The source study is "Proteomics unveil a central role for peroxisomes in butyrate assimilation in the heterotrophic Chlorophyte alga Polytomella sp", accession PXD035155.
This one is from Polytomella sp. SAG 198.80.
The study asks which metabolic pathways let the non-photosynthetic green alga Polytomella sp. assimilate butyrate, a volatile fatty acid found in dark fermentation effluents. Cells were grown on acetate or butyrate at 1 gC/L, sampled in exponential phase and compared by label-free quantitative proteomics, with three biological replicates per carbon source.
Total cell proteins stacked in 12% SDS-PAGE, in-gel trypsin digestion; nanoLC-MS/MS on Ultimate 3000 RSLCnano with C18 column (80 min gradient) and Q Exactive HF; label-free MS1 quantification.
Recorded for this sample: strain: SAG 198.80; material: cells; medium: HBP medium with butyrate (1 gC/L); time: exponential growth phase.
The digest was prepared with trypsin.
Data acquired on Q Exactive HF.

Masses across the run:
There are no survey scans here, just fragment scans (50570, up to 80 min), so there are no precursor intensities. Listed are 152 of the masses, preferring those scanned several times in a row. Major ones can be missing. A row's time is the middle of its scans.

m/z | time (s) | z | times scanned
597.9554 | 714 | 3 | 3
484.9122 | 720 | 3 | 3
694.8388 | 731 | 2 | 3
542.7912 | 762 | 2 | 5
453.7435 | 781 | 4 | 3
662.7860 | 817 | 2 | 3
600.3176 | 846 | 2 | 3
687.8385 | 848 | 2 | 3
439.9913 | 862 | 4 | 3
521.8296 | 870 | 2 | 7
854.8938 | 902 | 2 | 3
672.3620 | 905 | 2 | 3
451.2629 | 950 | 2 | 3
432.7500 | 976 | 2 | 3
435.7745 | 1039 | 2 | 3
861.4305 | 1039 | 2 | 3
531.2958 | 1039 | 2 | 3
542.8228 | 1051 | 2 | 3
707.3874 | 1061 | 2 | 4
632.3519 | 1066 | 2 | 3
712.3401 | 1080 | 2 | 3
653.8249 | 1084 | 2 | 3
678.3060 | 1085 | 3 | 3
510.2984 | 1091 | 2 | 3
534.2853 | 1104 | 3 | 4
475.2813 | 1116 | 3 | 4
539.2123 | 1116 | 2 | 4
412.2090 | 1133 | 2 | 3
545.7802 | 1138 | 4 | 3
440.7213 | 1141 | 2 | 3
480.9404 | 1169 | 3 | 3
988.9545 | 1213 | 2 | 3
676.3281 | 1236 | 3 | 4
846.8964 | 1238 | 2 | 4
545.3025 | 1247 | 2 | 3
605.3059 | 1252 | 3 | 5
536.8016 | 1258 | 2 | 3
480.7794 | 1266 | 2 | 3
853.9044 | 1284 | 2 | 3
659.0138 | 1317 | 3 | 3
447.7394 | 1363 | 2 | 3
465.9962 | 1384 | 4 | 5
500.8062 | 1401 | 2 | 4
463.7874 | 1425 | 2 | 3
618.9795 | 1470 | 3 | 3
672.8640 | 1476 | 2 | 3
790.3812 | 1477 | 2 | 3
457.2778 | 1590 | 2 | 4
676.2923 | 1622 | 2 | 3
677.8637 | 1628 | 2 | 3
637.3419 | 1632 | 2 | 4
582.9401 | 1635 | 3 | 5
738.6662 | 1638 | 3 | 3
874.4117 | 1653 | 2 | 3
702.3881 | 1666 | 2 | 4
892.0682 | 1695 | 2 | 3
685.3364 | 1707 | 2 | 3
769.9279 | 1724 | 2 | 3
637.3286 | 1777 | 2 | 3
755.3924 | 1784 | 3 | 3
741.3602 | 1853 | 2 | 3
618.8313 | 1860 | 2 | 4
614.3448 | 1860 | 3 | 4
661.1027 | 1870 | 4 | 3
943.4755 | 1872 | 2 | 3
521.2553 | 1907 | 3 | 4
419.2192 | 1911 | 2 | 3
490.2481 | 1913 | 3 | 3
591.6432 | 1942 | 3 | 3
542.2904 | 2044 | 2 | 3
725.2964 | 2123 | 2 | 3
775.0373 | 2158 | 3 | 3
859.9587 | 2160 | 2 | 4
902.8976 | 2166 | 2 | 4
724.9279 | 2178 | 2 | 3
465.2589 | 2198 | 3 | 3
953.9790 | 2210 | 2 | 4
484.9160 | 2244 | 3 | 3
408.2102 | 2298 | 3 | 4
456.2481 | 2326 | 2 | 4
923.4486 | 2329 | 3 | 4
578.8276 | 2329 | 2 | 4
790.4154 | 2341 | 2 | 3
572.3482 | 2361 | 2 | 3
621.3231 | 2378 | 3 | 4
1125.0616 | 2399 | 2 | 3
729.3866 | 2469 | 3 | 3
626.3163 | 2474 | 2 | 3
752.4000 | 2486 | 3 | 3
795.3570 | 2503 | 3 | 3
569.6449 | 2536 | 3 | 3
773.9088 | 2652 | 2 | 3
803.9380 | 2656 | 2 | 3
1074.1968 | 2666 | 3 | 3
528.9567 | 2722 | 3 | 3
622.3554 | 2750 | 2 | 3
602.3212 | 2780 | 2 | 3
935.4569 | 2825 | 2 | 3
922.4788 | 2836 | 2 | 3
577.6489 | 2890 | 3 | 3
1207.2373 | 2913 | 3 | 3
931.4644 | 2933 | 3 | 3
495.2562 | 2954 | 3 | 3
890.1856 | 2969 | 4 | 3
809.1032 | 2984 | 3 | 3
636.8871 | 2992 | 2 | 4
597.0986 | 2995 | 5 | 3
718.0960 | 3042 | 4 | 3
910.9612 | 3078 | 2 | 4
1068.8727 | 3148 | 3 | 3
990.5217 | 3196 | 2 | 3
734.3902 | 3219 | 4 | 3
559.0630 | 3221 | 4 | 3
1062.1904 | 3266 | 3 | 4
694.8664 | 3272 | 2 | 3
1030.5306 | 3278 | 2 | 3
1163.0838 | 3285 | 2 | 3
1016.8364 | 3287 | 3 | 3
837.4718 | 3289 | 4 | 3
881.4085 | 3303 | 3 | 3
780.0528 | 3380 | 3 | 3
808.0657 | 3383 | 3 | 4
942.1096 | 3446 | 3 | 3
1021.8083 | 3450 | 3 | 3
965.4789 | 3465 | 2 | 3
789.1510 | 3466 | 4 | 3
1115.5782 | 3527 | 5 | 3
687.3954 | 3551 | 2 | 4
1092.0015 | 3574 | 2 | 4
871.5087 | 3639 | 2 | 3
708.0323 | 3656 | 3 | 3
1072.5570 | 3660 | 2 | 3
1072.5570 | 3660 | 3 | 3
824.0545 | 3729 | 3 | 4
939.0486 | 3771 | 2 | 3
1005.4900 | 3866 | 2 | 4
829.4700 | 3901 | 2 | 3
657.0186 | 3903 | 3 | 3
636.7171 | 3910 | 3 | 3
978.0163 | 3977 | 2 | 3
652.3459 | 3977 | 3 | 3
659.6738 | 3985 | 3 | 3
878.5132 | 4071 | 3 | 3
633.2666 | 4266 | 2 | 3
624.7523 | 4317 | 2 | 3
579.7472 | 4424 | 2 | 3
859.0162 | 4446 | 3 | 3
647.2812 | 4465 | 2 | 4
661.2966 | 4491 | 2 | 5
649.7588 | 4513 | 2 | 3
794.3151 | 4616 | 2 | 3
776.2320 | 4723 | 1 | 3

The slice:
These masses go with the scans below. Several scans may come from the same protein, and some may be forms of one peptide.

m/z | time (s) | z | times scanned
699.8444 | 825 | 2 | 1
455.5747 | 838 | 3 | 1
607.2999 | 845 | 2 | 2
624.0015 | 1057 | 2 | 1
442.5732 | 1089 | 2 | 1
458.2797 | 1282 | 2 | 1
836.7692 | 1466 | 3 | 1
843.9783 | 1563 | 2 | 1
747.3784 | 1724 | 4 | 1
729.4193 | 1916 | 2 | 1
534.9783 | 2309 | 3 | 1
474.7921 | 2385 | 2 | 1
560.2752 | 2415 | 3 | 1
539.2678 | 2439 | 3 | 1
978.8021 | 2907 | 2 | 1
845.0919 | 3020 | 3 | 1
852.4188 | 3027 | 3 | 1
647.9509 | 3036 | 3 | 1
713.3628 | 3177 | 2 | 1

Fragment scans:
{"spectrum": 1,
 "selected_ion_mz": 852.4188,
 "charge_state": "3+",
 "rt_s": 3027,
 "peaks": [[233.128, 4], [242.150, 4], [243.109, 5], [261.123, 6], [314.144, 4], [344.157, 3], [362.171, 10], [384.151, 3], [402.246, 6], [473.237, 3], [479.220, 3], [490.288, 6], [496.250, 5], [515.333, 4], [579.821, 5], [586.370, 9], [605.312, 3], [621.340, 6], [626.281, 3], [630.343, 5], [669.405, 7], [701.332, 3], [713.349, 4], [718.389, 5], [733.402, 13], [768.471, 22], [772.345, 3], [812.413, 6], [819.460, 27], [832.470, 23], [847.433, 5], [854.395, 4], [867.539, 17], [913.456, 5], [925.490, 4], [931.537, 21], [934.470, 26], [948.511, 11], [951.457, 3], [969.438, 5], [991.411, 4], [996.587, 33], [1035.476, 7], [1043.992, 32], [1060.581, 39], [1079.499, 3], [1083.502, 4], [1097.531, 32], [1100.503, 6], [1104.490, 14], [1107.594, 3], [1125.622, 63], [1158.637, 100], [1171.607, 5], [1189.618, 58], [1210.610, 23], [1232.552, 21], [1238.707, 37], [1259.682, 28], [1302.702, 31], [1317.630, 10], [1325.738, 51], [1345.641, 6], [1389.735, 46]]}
Proposed peptide: AAVLNPSEANDQILYSELDTLEK with a sodium ion in place of a proton (+21.982 Da); the site is not settled
Conf.: 90%
Protein: GST C-terminal domain-containing protein (PPAR00522_LOCUS1047, A0A7S0UPD7, Polytomella parva)
Interpreted peaks:
m/z 1097.531: y9
m/z 1043.992: y18 2+
m/z 934.470: y8
m/z 1210.610: y10
m/z 1232.552: b12
m/z 1104.490: b11
m/z 1317.630: a13
m/z 1035.476: y18-NH3 2+
m/z 1345.641: b13
m/z 490.288: y4
m/z 847.433: y7
m/z 718.389: y6
m/z 242.150: b3
m/z 605.312: y5

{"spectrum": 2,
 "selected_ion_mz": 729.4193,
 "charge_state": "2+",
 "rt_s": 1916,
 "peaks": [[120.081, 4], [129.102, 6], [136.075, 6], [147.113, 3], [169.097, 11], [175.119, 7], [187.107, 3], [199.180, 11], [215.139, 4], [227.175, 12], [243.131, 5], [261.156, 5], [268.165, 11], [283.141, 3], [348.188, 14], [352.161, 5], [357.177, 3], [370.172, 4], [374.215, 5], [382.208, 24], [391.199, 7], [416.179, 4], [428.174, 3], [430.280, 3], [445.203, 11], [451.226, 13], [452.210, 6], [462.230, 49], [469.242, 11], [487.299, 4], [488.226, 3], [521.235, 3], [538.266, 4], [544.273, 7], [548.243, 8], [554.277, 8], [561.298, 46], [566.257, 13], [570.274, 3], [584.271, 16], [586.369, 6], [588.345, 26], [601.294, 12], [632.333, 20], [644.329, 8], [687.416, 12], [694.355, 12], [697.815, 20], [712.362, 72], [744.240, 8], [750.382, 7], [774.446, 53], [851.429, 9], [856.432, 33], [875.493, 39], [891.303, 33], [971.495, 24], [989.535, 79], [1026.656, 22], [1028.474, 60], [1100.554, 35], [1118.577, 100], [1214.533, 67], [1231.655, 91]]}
Proposed peptide: unassigned

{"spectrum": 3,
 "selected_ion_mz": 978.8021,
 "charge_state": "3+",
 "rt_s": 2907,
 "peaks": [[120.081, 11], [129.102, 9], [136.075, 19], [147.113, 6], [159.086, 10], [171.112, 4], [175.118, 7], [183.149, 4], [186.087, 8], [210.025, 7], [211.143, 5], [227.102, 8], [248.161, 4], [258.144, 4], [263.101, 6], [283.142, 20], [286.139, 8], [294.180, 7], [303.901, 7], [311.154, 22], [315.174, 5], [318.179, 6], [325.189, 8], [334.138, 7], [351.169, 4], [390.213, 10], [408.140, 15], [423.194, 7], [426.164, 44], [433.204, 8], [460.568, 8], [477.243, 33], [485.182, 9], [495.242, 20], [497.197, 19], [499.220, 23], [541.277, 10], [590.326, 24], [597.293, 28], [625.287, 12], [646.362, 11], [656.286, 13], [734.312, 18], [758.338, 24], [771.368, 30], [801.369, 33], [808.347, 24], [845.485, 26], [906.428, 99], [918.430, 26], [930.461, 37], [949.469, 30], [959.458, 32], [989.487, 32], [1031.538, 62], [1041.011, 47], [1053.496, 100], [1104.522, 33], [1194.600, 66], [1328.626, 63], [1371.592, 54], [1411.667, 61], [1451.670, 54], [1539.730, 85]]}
Proposed peptide: YFDAVSATPEWKETDYGEAAIISGWK
Conf.: 90%
Protein: GST C-terminal domain-containing protein (PPAR00522_LOCUS1047, A0A7S0UPD7, Polytomella parva)
Interpreted peaks:
m/z 1539.730: y14
m/z 1194.600: y11
m/z 1031.538: y10
m/z 426.164: b3
m/z 477.243: y4
m/z 771.368: int PEWKET
m/z 845.485: y8
m/z 590.326: y5
m/z 283.142: a2
m/z 497.197: b4
m/z 136.075: immonium Y
m/z 120.081: immonium F
m/z 390.213: y3
m/z 541.277: int PEWK
m/z 129.102: y1-H2O
m/z 286.139: int DAV
m/z 433.204: int FDAV
m/z 334.138: int FDA
m/z 147.113: y1
m/z 258.144: int AVS

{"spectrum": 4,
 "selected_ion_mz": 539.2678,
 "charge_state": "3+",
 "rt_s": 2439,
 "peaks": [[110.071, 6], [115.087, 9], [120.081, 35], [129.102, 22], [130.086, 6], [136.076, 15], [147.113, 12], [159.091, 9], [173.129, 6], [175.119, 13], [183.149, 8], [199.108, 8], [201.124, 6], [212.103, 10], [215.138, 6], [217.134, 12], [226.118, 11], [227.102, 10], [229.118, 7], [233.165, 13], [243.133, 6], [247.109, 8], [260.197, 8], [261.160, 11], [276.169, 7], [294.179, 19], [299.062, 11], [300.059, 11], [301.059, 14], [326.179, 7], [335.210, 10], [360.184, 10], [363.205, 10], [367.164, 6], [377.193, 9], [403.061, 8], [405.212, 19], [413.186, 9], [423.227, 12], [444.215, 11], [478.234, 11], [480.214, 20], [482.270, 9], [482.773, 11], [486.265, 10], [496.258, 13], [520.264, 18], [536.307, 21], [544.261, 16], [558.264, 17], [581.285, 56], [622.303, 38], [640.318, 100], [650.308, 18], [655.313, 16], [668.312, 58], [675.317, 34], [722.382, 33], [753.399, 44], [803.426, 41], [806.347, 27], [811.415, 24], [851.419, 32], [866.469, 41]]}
Proposed peptide: RYGFGSPEWLEFK
Conf.: 99%
Protein: Glutathione S-transferase (PPAR00522_LOCUS2327, A0A7S0ULC7, Polytomella parva)
Interpreted peaks:
m/z 640.318: a6
m/z 668.312: b6
m/z 581.285: b5
m/z 120.081: immonium F
m/z 722.382: y5
m/z 851.419: y6
m/z 129.102: y1-H2O
m/z 536.307: y4
m/z 294.179: y2
m/z 405.212: y3-H2O
m/z 650.308: b6-H2O
m/z 136.076: immonium Y
m/z 423.227: y3
m/z 147.113: y1
m/z 159.091: immonium W
m/z 377.193: b3
m/z 276.169: y2-H2O
m/z 130.086: y1-NH3

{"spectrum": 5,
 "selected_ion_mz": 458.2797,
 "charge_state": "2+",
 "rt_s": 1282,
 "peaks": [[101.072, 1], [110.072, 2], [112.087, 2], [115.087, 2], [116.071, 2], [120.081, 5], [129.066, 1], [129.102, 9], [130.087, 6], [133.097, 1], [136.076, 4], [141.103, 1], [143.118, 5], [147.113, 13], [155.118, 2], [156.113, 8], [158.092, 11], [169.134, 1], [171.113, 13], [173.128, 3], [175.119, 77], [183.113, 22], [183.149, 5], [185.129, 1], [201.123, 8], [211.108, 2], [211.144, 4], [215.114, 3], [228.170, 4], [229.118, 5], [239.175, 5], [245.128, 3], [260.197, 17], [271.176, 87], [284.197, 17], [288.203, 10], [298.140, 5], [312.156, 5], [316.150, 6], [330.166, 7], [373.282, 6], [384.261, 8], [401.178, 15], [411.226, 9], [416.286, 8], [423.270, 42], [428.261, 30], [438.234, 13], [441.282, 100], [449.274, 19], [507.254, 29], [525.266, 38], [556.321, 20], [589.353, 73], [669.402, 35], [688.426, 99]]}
Proposed peptide: unknown

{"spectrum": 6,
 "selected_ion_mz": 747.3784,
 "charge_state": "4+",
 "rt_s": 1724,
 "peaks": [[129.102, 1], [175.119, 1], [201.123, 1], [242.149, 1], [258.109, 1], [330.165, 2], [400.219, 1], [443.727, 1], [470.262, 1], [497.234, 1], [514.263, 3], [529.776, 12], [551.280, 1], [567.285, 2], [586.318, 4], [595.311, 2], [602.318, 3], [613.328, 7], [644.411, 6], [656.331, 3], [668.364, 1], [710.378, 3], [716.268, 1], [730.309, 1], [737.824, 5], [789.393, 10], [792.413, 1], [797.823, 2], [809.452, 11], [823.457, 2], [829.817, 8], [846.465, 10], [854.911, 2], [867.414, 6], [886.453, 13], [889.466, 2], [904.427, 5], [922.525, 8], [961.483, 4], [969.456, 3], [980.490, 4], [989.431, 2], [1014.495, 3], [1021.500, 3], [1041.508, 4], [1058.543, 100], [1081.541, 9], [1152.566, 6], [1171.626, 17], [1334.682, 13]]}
Proposed peptide: VNDGKVPVIQETEGGEYLPDSDKIVER
Conf.: 99%
Protein: GST C-terminal domain-containing protein (PPAR00522_LOCUS1047, A0A7S0UPD7, Polytomella parva)
Interpreted peaks:
m/z 1058.543: y9
m/z 1171.626: y10
m/z 1334.682: y11
m/z 529.776: y9 2+
m/z 809.452: b8
m/z 789.393: y14 2+
m/z 846.465: y7
m/z 922.525: b9
m/z 613.328: b6
m/z 644.411: y5
m/z 904.427: y16 2+
m/z 1041.508: y9-NH3
m/z 961.483: y8
m/z 586.318: y10 2+
m/z 514.263: b5
m/z 710.378: b7
m/z 595.311: b6-H2O
m/z 792.413: b8-NH3
m/z 668.364: int PVIQET
m/z 497.234: b5-NH3
m/z 470.262: int VIQE
m/z 175.119: y1
m/z 400.219: int DGKV
m/z 258.109: int QE
m/z 242.149: int IQ

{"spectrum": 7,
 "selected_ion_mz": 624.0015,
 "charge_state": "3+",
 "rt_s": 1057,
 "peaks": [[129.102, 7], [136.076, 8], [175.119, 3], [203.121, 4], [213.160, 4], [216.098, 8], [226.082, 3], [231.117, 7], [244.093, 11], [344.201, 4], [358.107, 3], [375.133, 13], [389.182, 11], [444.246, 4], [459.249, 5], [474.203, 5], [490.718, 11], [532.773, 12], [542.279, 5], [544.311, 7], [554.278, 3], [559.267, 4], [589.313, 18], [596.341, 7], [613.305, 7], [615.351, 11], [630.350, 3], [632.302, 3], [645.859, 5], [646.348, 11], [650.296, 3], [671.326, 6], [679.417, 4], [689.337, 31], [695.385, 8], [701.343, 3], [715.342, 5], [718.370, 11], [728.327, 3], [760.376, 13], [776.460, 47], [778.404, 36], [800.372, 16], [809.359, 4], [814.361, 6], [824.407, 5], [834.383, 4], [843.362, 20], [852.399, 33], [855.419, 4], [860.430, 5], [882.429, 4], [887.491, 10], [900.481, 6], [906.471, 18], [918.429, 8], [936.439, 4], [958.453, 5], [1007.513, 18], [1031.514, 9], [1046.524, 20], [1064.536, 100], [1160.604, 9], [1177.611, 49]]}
Proposed peptide: HHAITEYIEPYQIKK
Conf.: 90%
Protein: NADH dehydrogenase [ubiquinone] 1 alpha subcomplex subunit 6 (PPAR00522_LOCUS435, A0A7S0UM40, Polytomella parva)
Interpreted peaks:
m/z 776.460: y6
m/z 852.399: b7
m/z 689.337: b6
m/z 389.182: int PYQ
m/z 887.491: y7-H2O
m/z 136.076: immonium Y
m/z 129.102: y1-H2O
m/z 671.326: b6-H2O
m/z 459.249: b4
m/z 824.407: a7
m/z 542.279: b5-H2O
m/z 834.383: b7-H2O
m/z 679.417: y5
m/z 444.246: y7-H2O 2+

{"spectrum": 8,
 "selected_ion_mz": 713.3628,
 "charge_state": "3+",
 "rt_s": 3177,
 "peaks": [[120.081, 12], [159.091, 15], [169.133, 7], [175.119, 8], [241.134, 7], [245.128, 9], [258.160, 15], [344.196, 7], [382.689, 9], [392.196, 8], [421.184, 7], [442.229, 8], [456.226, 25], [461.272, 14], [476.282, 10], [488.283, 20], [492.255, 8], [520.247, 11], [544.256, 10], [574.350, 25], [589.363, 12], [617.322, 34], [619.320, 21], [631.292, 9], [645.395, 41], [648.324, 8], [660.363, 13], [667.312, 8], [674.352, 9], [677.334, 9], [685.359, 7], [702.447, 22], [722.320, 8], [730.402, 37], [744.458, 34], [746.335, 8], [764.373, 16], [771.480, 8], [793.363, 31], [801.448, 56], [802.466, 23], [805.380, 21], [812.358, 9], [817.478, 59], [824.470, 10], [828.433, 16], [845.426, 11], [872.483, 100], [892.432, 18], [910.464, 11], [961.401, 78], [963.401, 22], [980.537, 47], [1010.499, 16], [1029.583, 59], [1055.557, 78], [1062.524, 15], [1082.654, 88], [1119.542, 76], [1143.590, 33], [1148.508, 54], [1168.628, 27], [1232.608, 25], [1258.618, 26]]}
Proposed peptide: WVTYENLLGGIVAM[Oxidation]HSGFK
Conf.: 90%
Protein: 2-methoxy-6-polyprenyl-1,4-benzoquinol methylase, mitochondrial (COQ5, A0A7S0VRP3, Polytomella parva)
Interpreted peaks:
m/z 1055.557: y11-CH4SO
m/z 1119.542: y11
m/z 730.402: y14 2+
m/z 793.363: b6
m/z 892.432: y8
m/z 828.433: y8-CH4SO
m/z 159.091: immonium W
m/z 258.160: a2
m/z 1062.524: y10
m/z 120.081: immonium F
m/z 722.320: y6
Another precursor seems to contribute: FPFVPGHEVVGEVVAIGASVK [z=3] - b2 245.128, b3 392.196, y5 461.272, y6 574.350, y8 744.458, b9 1010.499, y11 1029.583

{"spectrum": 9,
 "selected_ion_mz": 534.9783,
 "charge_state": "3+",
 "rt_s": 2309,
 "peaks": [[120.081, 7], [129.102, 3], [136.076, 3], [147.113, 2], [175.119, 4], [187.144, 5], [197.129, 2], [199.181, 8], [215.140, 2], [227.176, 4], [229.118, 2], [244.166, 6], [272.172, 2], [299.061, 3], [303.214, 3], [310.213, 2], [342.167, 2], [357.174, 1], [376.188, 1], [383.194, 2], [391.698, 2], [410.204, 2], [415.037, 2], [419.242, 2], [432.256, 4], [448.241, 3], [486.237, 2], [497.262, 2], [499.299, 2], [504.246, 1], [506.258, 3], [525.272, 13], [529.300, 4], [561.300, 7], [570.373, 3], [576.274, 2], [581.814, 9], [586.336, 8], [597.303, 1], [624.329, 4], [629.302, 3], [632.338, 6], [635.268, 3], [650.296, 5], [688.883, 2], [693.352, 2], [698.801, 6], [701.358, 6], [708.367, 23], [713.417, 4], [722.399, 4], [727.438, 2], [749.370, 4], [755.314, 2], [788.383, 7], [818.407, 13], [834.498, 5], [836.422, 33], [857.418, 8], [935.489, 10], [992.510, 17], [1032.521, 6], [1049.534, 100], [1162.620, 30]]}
Proposed peptide: LLLTLGGVQFEEKR
Conf.: 99%
Protein: Glutathione S-transferase (PPAR00522_LOCUS2327, A0A7S0ULC7, Polytomella parva)
Interpreted peaks:
m/z 1049.534: y9
m/z 836.422: y6
m/z 1162.620: y10
m/z 708.367: y5
m/z 992.510: y8
m/z 818.407: y6-H2O
m/z 525.272: y9 2+
m/z 935.489: y7
m/z 581.814: y10 2+
m/z 199.181: a2
m/z 561.300: y4
m/z 120.081: immonium F
m/z 632.338: y11 2+
m/z 187.144: int LT-CO
m/z 227.176: b2
m/z 175.119: y1
m/z 529.300: parent-NH3 3+
m/z 432.256: y3
m/z 303.214: y2
m/z 688.883: y12 2+
m/z 215.140: int LT
m/z 410.204: y6-NH3 2+
m/z 197.129: int LT-H2O
Another precursor seems to contribute: QVEFYFSDSNLPR [z=3] - y2 272.172, b3 357.174, y4 499.299, b4 504.246, y6 701.358

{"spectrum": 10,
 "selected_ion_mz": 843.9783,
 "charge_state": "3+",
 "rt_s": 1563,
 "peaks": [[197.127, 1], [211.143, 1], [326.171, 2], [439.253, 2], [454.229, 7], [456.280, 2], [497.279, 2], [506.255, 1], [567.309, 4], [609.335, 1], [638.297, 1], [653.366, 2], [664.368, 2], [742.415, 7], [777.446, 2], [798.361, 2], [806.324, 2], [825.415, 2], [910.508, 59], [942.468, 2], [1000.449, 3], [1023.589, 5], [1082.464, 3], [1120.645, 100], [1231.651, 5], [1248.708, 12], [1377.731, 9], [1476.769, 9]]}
Proposed peptide: not identified

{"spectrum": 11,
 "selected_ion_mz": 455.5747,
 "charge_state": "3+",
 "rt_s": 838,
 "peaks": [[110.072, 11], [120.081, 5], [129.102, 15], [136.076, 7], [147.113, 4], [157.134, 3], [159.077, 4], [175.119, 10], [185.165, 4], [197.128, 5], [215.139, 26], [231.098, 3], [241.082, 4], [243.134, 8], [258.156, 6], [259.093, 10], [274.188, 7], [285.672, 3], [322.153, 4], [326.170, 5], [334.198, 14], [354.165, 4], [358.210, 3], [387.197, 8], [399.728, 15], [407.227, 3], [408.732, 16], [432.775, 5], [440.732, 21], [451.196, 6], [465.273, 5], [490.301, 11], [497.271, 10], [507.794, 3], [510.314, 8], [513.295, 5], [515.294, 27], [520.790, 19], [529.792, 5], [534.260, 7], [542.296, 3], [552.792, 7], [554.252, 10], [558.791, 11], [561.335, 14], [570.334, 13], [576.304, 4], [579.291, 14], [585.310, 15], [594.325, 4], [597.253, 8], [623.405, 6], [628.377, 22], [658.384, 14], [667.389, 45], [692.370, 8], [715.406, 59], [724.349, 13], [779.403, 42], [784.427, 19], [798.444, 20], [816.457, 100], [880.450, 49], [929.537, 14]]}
Proposed peptide: LEEITSLKEM[Oxidation]R
Conf.: 99%
Protein: NADH dehydrogenase [ubiquinone] 1 alpha subcomplex subunit 6 (PPAR00522_LOCUS435, A0A7S0UM40, Polytomella parva)
Interpreted peaks:
m/z 816.457: y7-CH4SO
m/z 715.406: y6-CH4SO
m/z 880.450: y7
m/z 779.403: y6
m/z 515.294: y4-CH4SO
m/z 215.139: a2
m/z 628.377: y5-CH4SO
m/z 440.732: y7 2+
m/z 408.732: y7-CH4SO 2+
m/z 579.291: y4
m/z 929.537: y8-CH4SO
m/z 175.119: y1
m/z 497.271: y8 2+
m/z 243.134: b2
m/z 387.197: y3-CH4SO
m/z 692.370: y5
m/z 552.792: y9-H2O 2+
m/z 451.196: y3
m/z 258.156: y2-CH4SO
m/z 465.273: y8-CH4SO 2+
m/z 322.153: y2
m/z 354.165: b3-H2O

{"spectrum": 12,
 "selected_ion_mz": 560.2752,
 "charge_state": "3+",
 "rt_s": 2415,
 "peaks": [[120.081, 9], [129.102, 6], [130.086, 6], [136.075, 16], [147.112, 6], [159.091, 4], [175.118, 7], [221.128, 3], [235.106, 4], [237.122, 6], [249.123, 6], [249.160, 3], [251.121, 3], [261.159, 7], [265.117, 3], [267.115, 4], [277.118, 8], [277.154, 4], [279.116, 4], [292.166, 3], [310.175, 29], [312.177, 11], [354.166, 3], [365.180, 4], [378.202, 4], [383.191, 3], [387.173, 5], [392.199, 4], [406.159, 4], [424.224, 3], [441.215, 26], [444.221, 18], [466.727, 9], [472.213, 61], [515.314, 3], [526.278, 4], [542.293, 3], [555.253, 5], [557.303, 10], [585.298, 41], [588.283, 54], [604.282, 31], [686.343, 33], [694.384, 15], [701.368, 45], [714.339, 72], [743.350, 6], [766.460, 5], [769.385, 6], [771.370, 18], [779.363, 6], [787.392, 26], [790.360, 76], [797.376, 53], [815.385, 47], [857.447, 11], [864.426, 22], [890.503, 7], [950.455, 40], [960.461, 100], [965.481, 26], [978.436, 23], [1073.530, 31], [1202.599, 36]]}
Proposed peptide: GREELETYLFMYK
Conf.: 99%
Protein: NADH dehydrogenase [ubiquinone] 1 alpha subcomplex subunit 6 (PPAR00522_LOCUS435, A0A7S0UM40, Polytomella parva)
Interpreted peaks:
m/z 714.339: b6
m/z 472.213: b4
m/z 588.283: y4
m/z 797.376: b7-H2O
m/z 815.385: b7
m/z 701.368: y5
m/z 585.298: b5
m/z 686.343: a6
m/z 1073.530: b9-H2O
m/z 310.175: y2
m/z 787.392: a7
m/z 441.215: y3
m/z 965.481: y7
m/z 864.426: y6
m/z 444.221: a4
m/z 136.075: immonium Y
m/z 557.303: a5
m/z 120.081: immonium F
m/z 261.159: int LF
m/z 130.086: y1-NH3
m/z 237.122: int TY-CO
m/z 147.112: y1
m/z 129.102: y1-H2O
m/z 279.116: int FM
m/z 277.154: int YL
m/z 392.199: int LFM
m/z 378.202: int TYL
m/z 424.224: int YLF
m/z 251.121: int FM-CO
m/z 249.160: int YL-CO
m/z 265.117: int TY
m/z 292.166: y2-H2O

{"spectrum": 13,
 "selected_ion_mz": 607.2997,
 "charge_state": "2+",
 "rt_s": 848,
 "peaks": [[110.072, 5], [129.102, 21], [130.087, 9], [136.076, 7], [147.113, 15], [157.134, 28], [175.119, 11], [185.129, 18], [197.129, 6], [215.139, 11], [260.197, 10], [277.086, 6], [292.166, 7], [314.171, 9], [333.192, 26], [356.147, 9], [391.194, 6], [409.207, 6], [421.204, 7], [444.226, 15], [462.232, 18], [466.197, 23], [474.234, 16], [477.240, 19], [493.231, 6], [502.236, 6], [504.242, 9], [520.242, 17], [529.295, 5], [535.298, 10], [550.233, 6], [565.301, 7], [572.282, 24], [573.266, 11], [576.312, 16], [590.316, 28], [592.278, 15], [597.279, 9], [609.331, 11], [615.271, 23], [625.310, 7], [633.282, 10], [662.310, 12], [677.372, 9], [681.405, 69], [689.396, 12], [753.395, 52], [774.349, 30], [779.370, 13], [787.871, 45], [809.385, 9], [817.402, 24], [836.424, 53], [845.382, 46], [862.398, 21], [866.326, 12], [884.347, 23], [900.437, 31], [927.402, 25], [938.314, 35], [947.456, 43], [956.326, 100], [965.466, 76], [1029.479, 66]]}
Proposed peptide: ALEM[Oxidation]YKEWK
Conf.: 99%
Protein: Mitochondrial ATP synthase subunit ASA9 (E6PBK9, Polytomella parva)
Interpreted peaks:
m/z 1029.479: y7
m/z 753.395: y5
m/z 900.437: y6
m/z 157.134: a2
m/z 333.192: y2
m/z 129.102: y1-H2O
m/z 185.129: b2
m/z 462.232: y3
m/z 444.226: y3-H2O
m/z 147.113: y1
m/z 130.087: y1-NH3
m/z 314.171: b3
m/z 136.076: immonium Y

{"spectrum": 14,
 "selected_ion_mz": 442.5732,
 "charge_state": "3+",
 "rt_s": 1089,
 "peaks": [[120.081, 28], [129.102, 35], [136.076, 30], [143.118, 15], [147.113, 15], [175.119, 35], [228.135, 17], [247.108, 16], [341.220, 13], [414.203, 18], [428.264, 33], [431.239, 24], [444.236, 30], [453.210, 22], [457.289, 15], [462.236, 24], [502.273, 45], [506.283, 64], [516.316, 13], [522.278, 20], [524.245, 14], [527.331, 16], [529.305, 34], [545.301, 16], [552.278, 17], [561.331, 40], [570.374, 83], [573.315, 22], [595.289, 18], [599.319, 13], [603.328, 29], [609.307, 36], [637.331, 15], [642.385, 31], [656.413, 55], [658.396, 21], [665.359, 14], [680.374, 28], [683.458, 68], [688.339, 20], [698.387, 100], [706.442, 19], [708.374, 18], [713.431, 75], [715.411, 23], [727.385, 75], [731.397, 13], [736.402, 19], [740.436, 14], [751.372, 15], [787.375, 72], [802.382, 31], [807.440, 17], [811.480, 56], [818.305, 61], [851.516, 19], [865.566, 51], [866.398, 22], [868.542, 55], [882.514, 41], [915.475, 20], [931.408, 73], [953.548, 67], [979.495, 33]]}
Proposed peptide: M[Oxidation]FYGQIIRPGK
Conf.: 90%
Protein: Nucleoplasmin-like domain-containing protein (PPAR00522_LOCUS6396, A0A7S0UVZ9, Polytomella parva)
Interpreted peaks:
m/z 570.374: y5
m/z 683.458: y6
m/z 868.542: y8
m/z 129.102: y1-H2O
m/z 136.076: immonium Y
m/z 120.081: immonium F
m/z 851.516: y8-NH3
m/z 457.289: y4
m/z 147.113: y1

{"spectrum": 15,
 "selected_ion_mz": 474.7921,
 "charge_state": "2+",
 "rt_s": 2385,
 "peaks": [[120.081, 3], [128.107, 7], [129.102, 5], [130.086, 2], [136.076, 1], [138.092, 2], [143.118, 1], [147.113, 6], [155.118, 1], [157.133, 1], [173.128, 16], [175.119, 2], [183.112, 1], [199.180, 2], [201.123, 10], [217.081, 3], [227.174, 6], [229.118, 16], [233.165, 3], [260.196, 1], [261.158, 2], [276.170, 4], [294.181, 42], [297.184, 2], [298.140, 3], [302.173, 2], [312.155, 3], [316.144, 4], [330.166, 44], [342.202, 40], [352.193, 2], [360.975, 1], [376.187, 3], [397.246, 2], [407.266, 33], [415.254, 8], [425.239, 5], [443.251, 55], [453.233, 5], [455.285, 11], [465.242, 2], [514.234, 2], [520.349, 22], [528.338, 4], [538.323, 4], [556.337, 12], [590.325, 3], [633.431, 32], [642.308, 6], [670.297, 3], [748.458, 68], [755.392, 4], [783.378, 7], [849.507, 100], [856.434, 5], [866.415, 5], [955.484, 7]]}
Proposed peptide: VTDLLIFK
Conf.: 99%
Protein: NADH dehydrogenase [ubiquinone] 1 alpha subcomplex subunit 6 (PPAR00522_LOCUS435, A0A7S0UM40, Polytomella parva)
Interpreted peaks:
m/z 849.507: y7
m/z 748.458: y6
m/z 443.251: int TDLL
m/z 330.166: int TDL
m/z 294.181: y2
m/z 342.202: int DLL
m/z 407.266: y3
m/z 633.431: y5
m/z 520.349: y4
m/z 229.118: int DL
m/z 173.128: a2
m/z 455.285: int DLLI
m/z 201.123: b2
m/z 147.113: y1
m/z 227.174: int LL
m/z 129.102: y1-H2O
m/z 276.170: y2-H2O
m/z 120.081: immonium F
m/z 298.140: b3-H2O
m/z 217.081: int TD
m/z 312.155: int TDL-H2O
m/z 233.165: int IF-CO
m/z 130.086: y1-NH3
m/z 199.180: int LL-CO
m/z 261.158: int IF
m/z 183.112: b2-H2O

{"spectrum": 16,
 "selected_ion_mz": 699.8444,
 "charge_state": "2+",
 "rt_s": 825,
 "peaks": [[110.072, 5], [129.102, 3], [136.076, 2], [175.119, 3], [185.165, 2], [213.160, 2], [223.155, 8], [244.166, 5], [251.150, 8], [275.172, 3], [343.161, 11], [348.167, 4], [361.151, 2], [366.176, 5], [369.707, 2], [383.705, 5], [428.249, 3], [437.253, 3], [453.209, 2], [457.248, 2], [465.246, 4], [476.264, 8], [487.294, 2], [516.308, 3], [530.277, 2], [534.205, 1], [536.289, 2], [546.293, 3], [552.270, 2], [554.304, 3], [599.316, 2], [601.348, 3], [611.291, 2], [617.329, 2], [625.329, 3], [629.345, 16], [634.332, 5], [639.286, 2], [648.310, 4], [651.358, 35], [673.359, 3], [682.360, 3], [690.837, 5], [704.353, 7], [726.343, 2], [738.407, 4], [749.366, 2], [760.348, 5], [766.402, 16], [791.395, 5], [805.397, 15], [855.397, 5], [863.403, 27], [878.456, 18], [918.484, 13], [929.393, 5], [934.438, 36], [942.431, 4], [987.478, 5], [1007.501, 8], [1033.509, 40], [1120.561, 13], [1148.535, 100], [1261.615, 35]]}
Proposed peptide: HLDVAGGTGDVAMR
Conf.: 99%
Protein: 2-methoxy-6-polyprenyl-1,4-benzoquinol methylase, mitochondrial (COQ5, A0A7S0VRP3, Polytomella parva)
Interpreted peaks:
m/z 1148.535: y12
m/z 1033.509: y11
m/z 934.438: y10
m/z 1261.615: y13
m/z 863.403: y9
m/z 343.161: int DVAG
m/z 476.264: y4
m/z 223.155: a2
m/z 251.150: b2
m/z 366.176: b3
m/z 110.072: immonium H
m/z 690.837: parent-H2O 2+
m/z 465.246: b4
m/z 348.167: b3-H2O
m/z 648.310: y6
m/z 437.253: a4
m/z 175.119: y1
m/z 749.366: y7
m/z 453.209: b10-H2O 2+

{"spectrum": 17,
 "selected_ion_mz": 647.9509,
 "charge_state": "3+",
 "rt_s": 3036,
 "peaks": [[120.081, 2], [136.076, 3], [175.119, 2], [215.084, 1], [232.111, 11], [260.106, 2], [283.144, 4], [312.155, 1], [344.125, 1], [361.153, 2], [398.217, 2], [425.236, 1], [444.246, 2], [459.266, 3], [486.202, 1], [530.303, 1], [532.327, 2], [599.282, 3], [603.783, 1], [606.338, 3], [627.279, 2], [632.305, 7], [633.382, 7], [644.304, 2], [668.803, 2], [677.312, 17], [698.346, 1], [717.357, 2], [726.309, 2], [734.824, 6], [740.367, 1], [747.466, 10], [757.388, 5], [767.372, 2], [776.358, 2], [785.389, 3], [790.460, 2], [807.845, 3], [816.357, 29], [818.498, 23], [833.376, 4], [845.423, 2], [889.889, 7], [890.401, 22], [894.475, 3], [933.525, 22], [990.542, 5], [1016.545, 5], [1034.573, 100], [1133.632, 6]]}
Proposed peptide: YFYDFSAYEQFGLNR with a sodium ion in place of a proton (+21.982 Da) (unlocalised)
Conf.: 90%
Protein: Mitochondrial ATP synthase subunit ASA9 (E6PBK9, Polytomella parva)
Interpreted peaks:
m/z 816.357: y13 2+
m/z 677.312: y11 2+
m/z 889.889: y14 2+
m/z 734.824: y12 2+
m/z 283.144: a2
m/z 136.076: immonium Y
m/z 606.338: y5
m/z 807.845: y13-NH3 2+
m/z 459.266: y4
m/z 120.081: immonium F
m/z 668.803: y11-NH3 2+
m/z 175.119: y1
m/z 726.309: y12-NH3 2+
m/z 603.783: y10 2+

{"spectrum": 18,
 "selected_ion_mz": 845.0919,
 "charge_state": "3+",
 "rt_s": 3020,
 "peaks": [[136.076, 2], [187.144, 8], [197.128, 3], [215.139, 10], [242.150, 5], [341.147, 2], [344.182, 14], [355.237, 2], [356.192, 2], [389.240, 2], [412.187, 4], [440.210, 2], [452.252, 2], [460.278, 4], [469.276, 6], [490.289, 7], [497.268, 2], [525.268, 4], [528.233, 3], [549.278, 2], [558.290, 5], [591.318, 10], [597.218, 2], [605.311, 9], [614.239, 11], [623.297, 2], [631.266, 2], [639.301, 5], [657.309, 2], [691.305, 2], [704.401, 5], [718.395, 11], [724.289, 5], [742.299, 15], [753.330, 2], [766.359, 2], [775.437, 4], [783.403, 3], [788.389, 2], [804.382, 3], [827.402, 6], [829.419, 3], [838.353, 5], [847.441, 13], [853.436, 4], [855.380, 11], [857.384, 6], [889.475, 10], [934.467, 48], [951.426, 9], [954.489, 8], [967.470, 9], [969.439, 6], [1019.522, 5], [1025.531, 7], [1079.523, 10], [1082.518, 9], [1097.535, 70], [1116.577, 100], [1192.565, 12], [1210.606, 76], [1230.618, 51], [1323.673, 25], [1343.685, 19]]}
Compared with scan 1, the neutral mass is about 21.98 Da lighter. Recurring here: that scan's b3, y4, y5, y6, y7, y8, y9 and y10. Shifted by that mass: that scan's b11 to 1082.518, b13 to 1323.673.
Proposed peptide: AAVLNPSEANDQILYSELDTLEK
Conf.: 99%
Protein: GST C-terminal domain-containing protein (PPAR00522_LOCUS1047, A0A7S0UPD7, Polytomella parva)
Interpreted peaks:
m/z 1210.606: y10
m/z 1097.535: y9
m/z 934.467: y8
m/z 1323.673: b13
m/z 344.182: int TLE
m/z 847.441: y7
m/z 1192.565: b12-H2O
m/z 614.239: int PSEAND
m/z 718.395: y6
m/z 215.139: int TL
m/z 1079.523: y9-H2O
m/z 967.470: b10
m/z 1082.518: b11
m/z 605.311: y5
m/z 187.144: int TL-CO
m/z 490.289: y4
m/z 469.276: b5
m/z 242.150: b3
m/z 853.436: b9
m/z 829.419: y7-H2O
m/z 197.128: int TL-H2O
m/z 355.237: b4
m/z 389.240: y3
m/z 452.252: b5-NH3
m/z 549.278: y9 2+
m/z 136.076: immonium Y

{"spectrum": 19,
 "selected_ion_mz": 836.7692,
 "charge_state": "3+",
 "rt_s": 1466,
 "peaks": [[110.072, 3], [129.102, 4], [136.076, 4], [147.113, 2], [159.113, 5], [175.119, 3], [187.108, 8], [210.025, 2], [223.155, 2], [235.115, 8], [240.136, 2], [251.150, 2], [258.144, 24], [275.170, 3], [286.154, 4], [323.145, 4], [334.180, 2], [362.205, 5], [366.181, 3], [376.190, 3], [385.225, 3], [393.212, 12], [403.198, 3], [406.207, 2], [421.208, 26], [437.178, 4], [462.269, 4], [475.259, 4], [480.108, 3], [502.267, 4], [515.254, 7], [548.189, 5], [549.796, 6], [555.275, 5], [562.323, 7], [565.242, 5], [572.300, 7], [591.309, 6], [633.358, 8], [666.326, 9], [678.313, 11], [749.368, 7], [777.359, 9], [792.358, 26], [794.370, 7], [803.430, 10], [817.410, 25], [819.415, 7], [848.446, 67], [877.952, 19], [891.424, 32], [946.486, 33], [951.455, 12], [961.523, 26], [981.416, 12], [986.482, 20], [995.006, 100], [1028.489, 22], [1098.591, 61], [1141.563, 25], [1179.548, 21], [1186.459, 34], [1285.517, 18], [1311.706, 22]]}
Proposed peptide: SVAYVPHSDQLNVHISQASLSQK
Conf.: 99%
Protein: Nucleoplasmin-like domain-containing protein (PPAR00522_LOCUS6396, A0A7S0UVZ9, Polytomella parva)
Interpreted peaks:
m/z 995.006: y18 2+
m/z 848.446: y8
m/z 1098.591: y10
m/z 946.486: y17 2+
m/z 961.523: y9
m/z 421.208: b4
m/z 258.144: b3
m/z 1311.706: y12
m/z 986.482: y18-NH3 2+
m/z 877.952: y16 2+
m/z 393.212: a4
m/z 187.108: b2
m/z 633.358: y6
m/z 562.323: y5
m/z 549.796: y10 2+
m/z 362.205: y3
m/z 159.113: a2
m/z 437.178: int PHSD
m/z 502.267: b5-H2O
m/z 129.102: y1-H2O
m/z 136.076: immonium Y
m/z 110.072: immonium H
m/z 403.198: b4-H2O
m/z 275.170: y2
m/z 251.150: int HI
m/z 223.155: int HI-CO
m/z 147.113: y1
m/z 240.136: b3-H2O

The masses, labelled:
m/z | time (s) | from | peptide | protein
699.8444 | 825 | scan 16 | HLDVAGGTGDVAMR | COQ5
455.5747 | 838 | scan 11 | LEEITSLKEM[Oxidation]R | NADH dehydrogenase [ubiquinone] 1 alpha subcomplex subunit 6 (A0A7S0UM40)
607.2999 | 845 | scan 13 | ALEM[Oxidation]YKEWK | Mitochondrial ATP synthase subunit ASA9 (E6PBK9)
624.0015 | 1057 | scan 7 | HHAITEYIEPYQIKK | NADH dehydrogenase [ubiquinone] 1 alpha subcomplex subunit 6 (A0A7S0UM40)
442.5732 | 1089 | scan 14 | M[Oxidation]FYGQIIRPGK | Nucleoplasmin-like domain-containing protein (A0A7S0UVZ9)
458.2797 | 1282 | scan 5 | unlabelled | -
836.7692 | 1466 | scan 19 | SVAYVPHSDQLNVHISQASLSQK | Nucleoplasmin-like domain-containing protein (A0A7S0UVZ9)
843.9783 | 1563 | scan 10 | unlabelled | -
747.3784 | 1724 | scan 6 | VNDGKVPVIQETEGGEYLPDSDKIVER | GST C-terminal domain-containing protein (A0A7S0UPD7)
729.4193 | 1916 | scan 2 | unlabelled | -
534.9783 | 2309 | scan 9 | LLLTLGGVQFEEKR | Glutathione S-transferase (A0A7S0ULC7)
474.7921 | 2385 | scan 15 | VTDLLIFK | NADH dehydrogenase [ubiquinone] 1 alpha subcomplex subunit 6 (A0A7S0UM40)
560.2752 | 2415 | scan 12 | GREELETYLFMYK | NADH dehydrogenase [ubiquinone] 1 alpha subcomplex subunit 6 (A0A7S0UM40)
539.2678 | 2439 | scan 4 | RYGFGSPEWLEFK | Glutathione S-transferase (A0A7S0ULC7)
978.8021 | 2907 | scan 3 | YFDAVSATPEWKETDYGEAAIISGWK | GST C-terminal domain-containing protein (A0A7S0UPD7)
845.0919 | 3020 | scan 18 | AAVLNPSEANDQILYSELDTLEK | GST C-terminal domain-containing protein (A0A7S0UPD7)
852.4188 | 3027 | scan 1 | AAVLNPSEANDQILYSELDTLEK and a sodium ion in place of a proton (+21.982 Da), position not fixed by the fragments | GST C-terminal domain-containing protein (A0A7S0UPD7)
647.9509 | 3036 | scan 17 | YFYDFSAYEQFGLNR plus a sodium ion in place of a proton (+21.982 Da), site not determined | Mitochondrial ATP synthase subunit ASA9 (E6PBK9)
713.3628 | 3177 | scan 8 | WVTYENLLGGIVAM[Oxidation]HSGFK | COQ5

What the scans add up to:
- Scans 1, 3, 6 and 18: 3 peptides of GST C-terminal domain-containing protein (PPAR00522_LOCUS1047, A0A7S0UPD7, Polytomella parva). These scans cover residues 92-118, 146-168 and 221-246 of its 257 residues.
- Scans 4 and 9: 2 peptides of Glutathione S-transferase (PPAR00522_LOCUS2327, A0A7S0ULC7, Polytomella parva). These scans cover residues 19-44 of its 221 residues.
- Scans 7, 11, 12 and 15: 4 peptides of NADH dehydrogenase [ubiquinone] 1 alpha subcomplex subunit 6 (PPAR00522_LOCUS435, A0A7S0UM40, Polytomella parva). These scans cover residues 43-53, 71-91 and 94-108 of its 137 residues.
- Scans 8 and 16: 2 peptides of 2-methoxy-6-polyprenyl-1,4-benzoquinol methylase, mitochondrial (COQ5, A0A7S0VRP3, Polytomella parva). These scans cover residues 71-84 and 254-272 of its 275 residues.
- Scans 13 and 17: 2 peptides of Mitochondrial ATP synthase subunit ASA9 (E6PBK9, Polytomella parva). These scans cover residues 14-28 and 86-94 of its 97 residues.
- Scans 14 and 19: 2 peptides of Nucleoplasmin-like domain-containing protein (PPAR00522_LOCUS6396, A0A7S0UVZ9, Polytomella parva). These scans cover residues 1-34 of its 127 residues.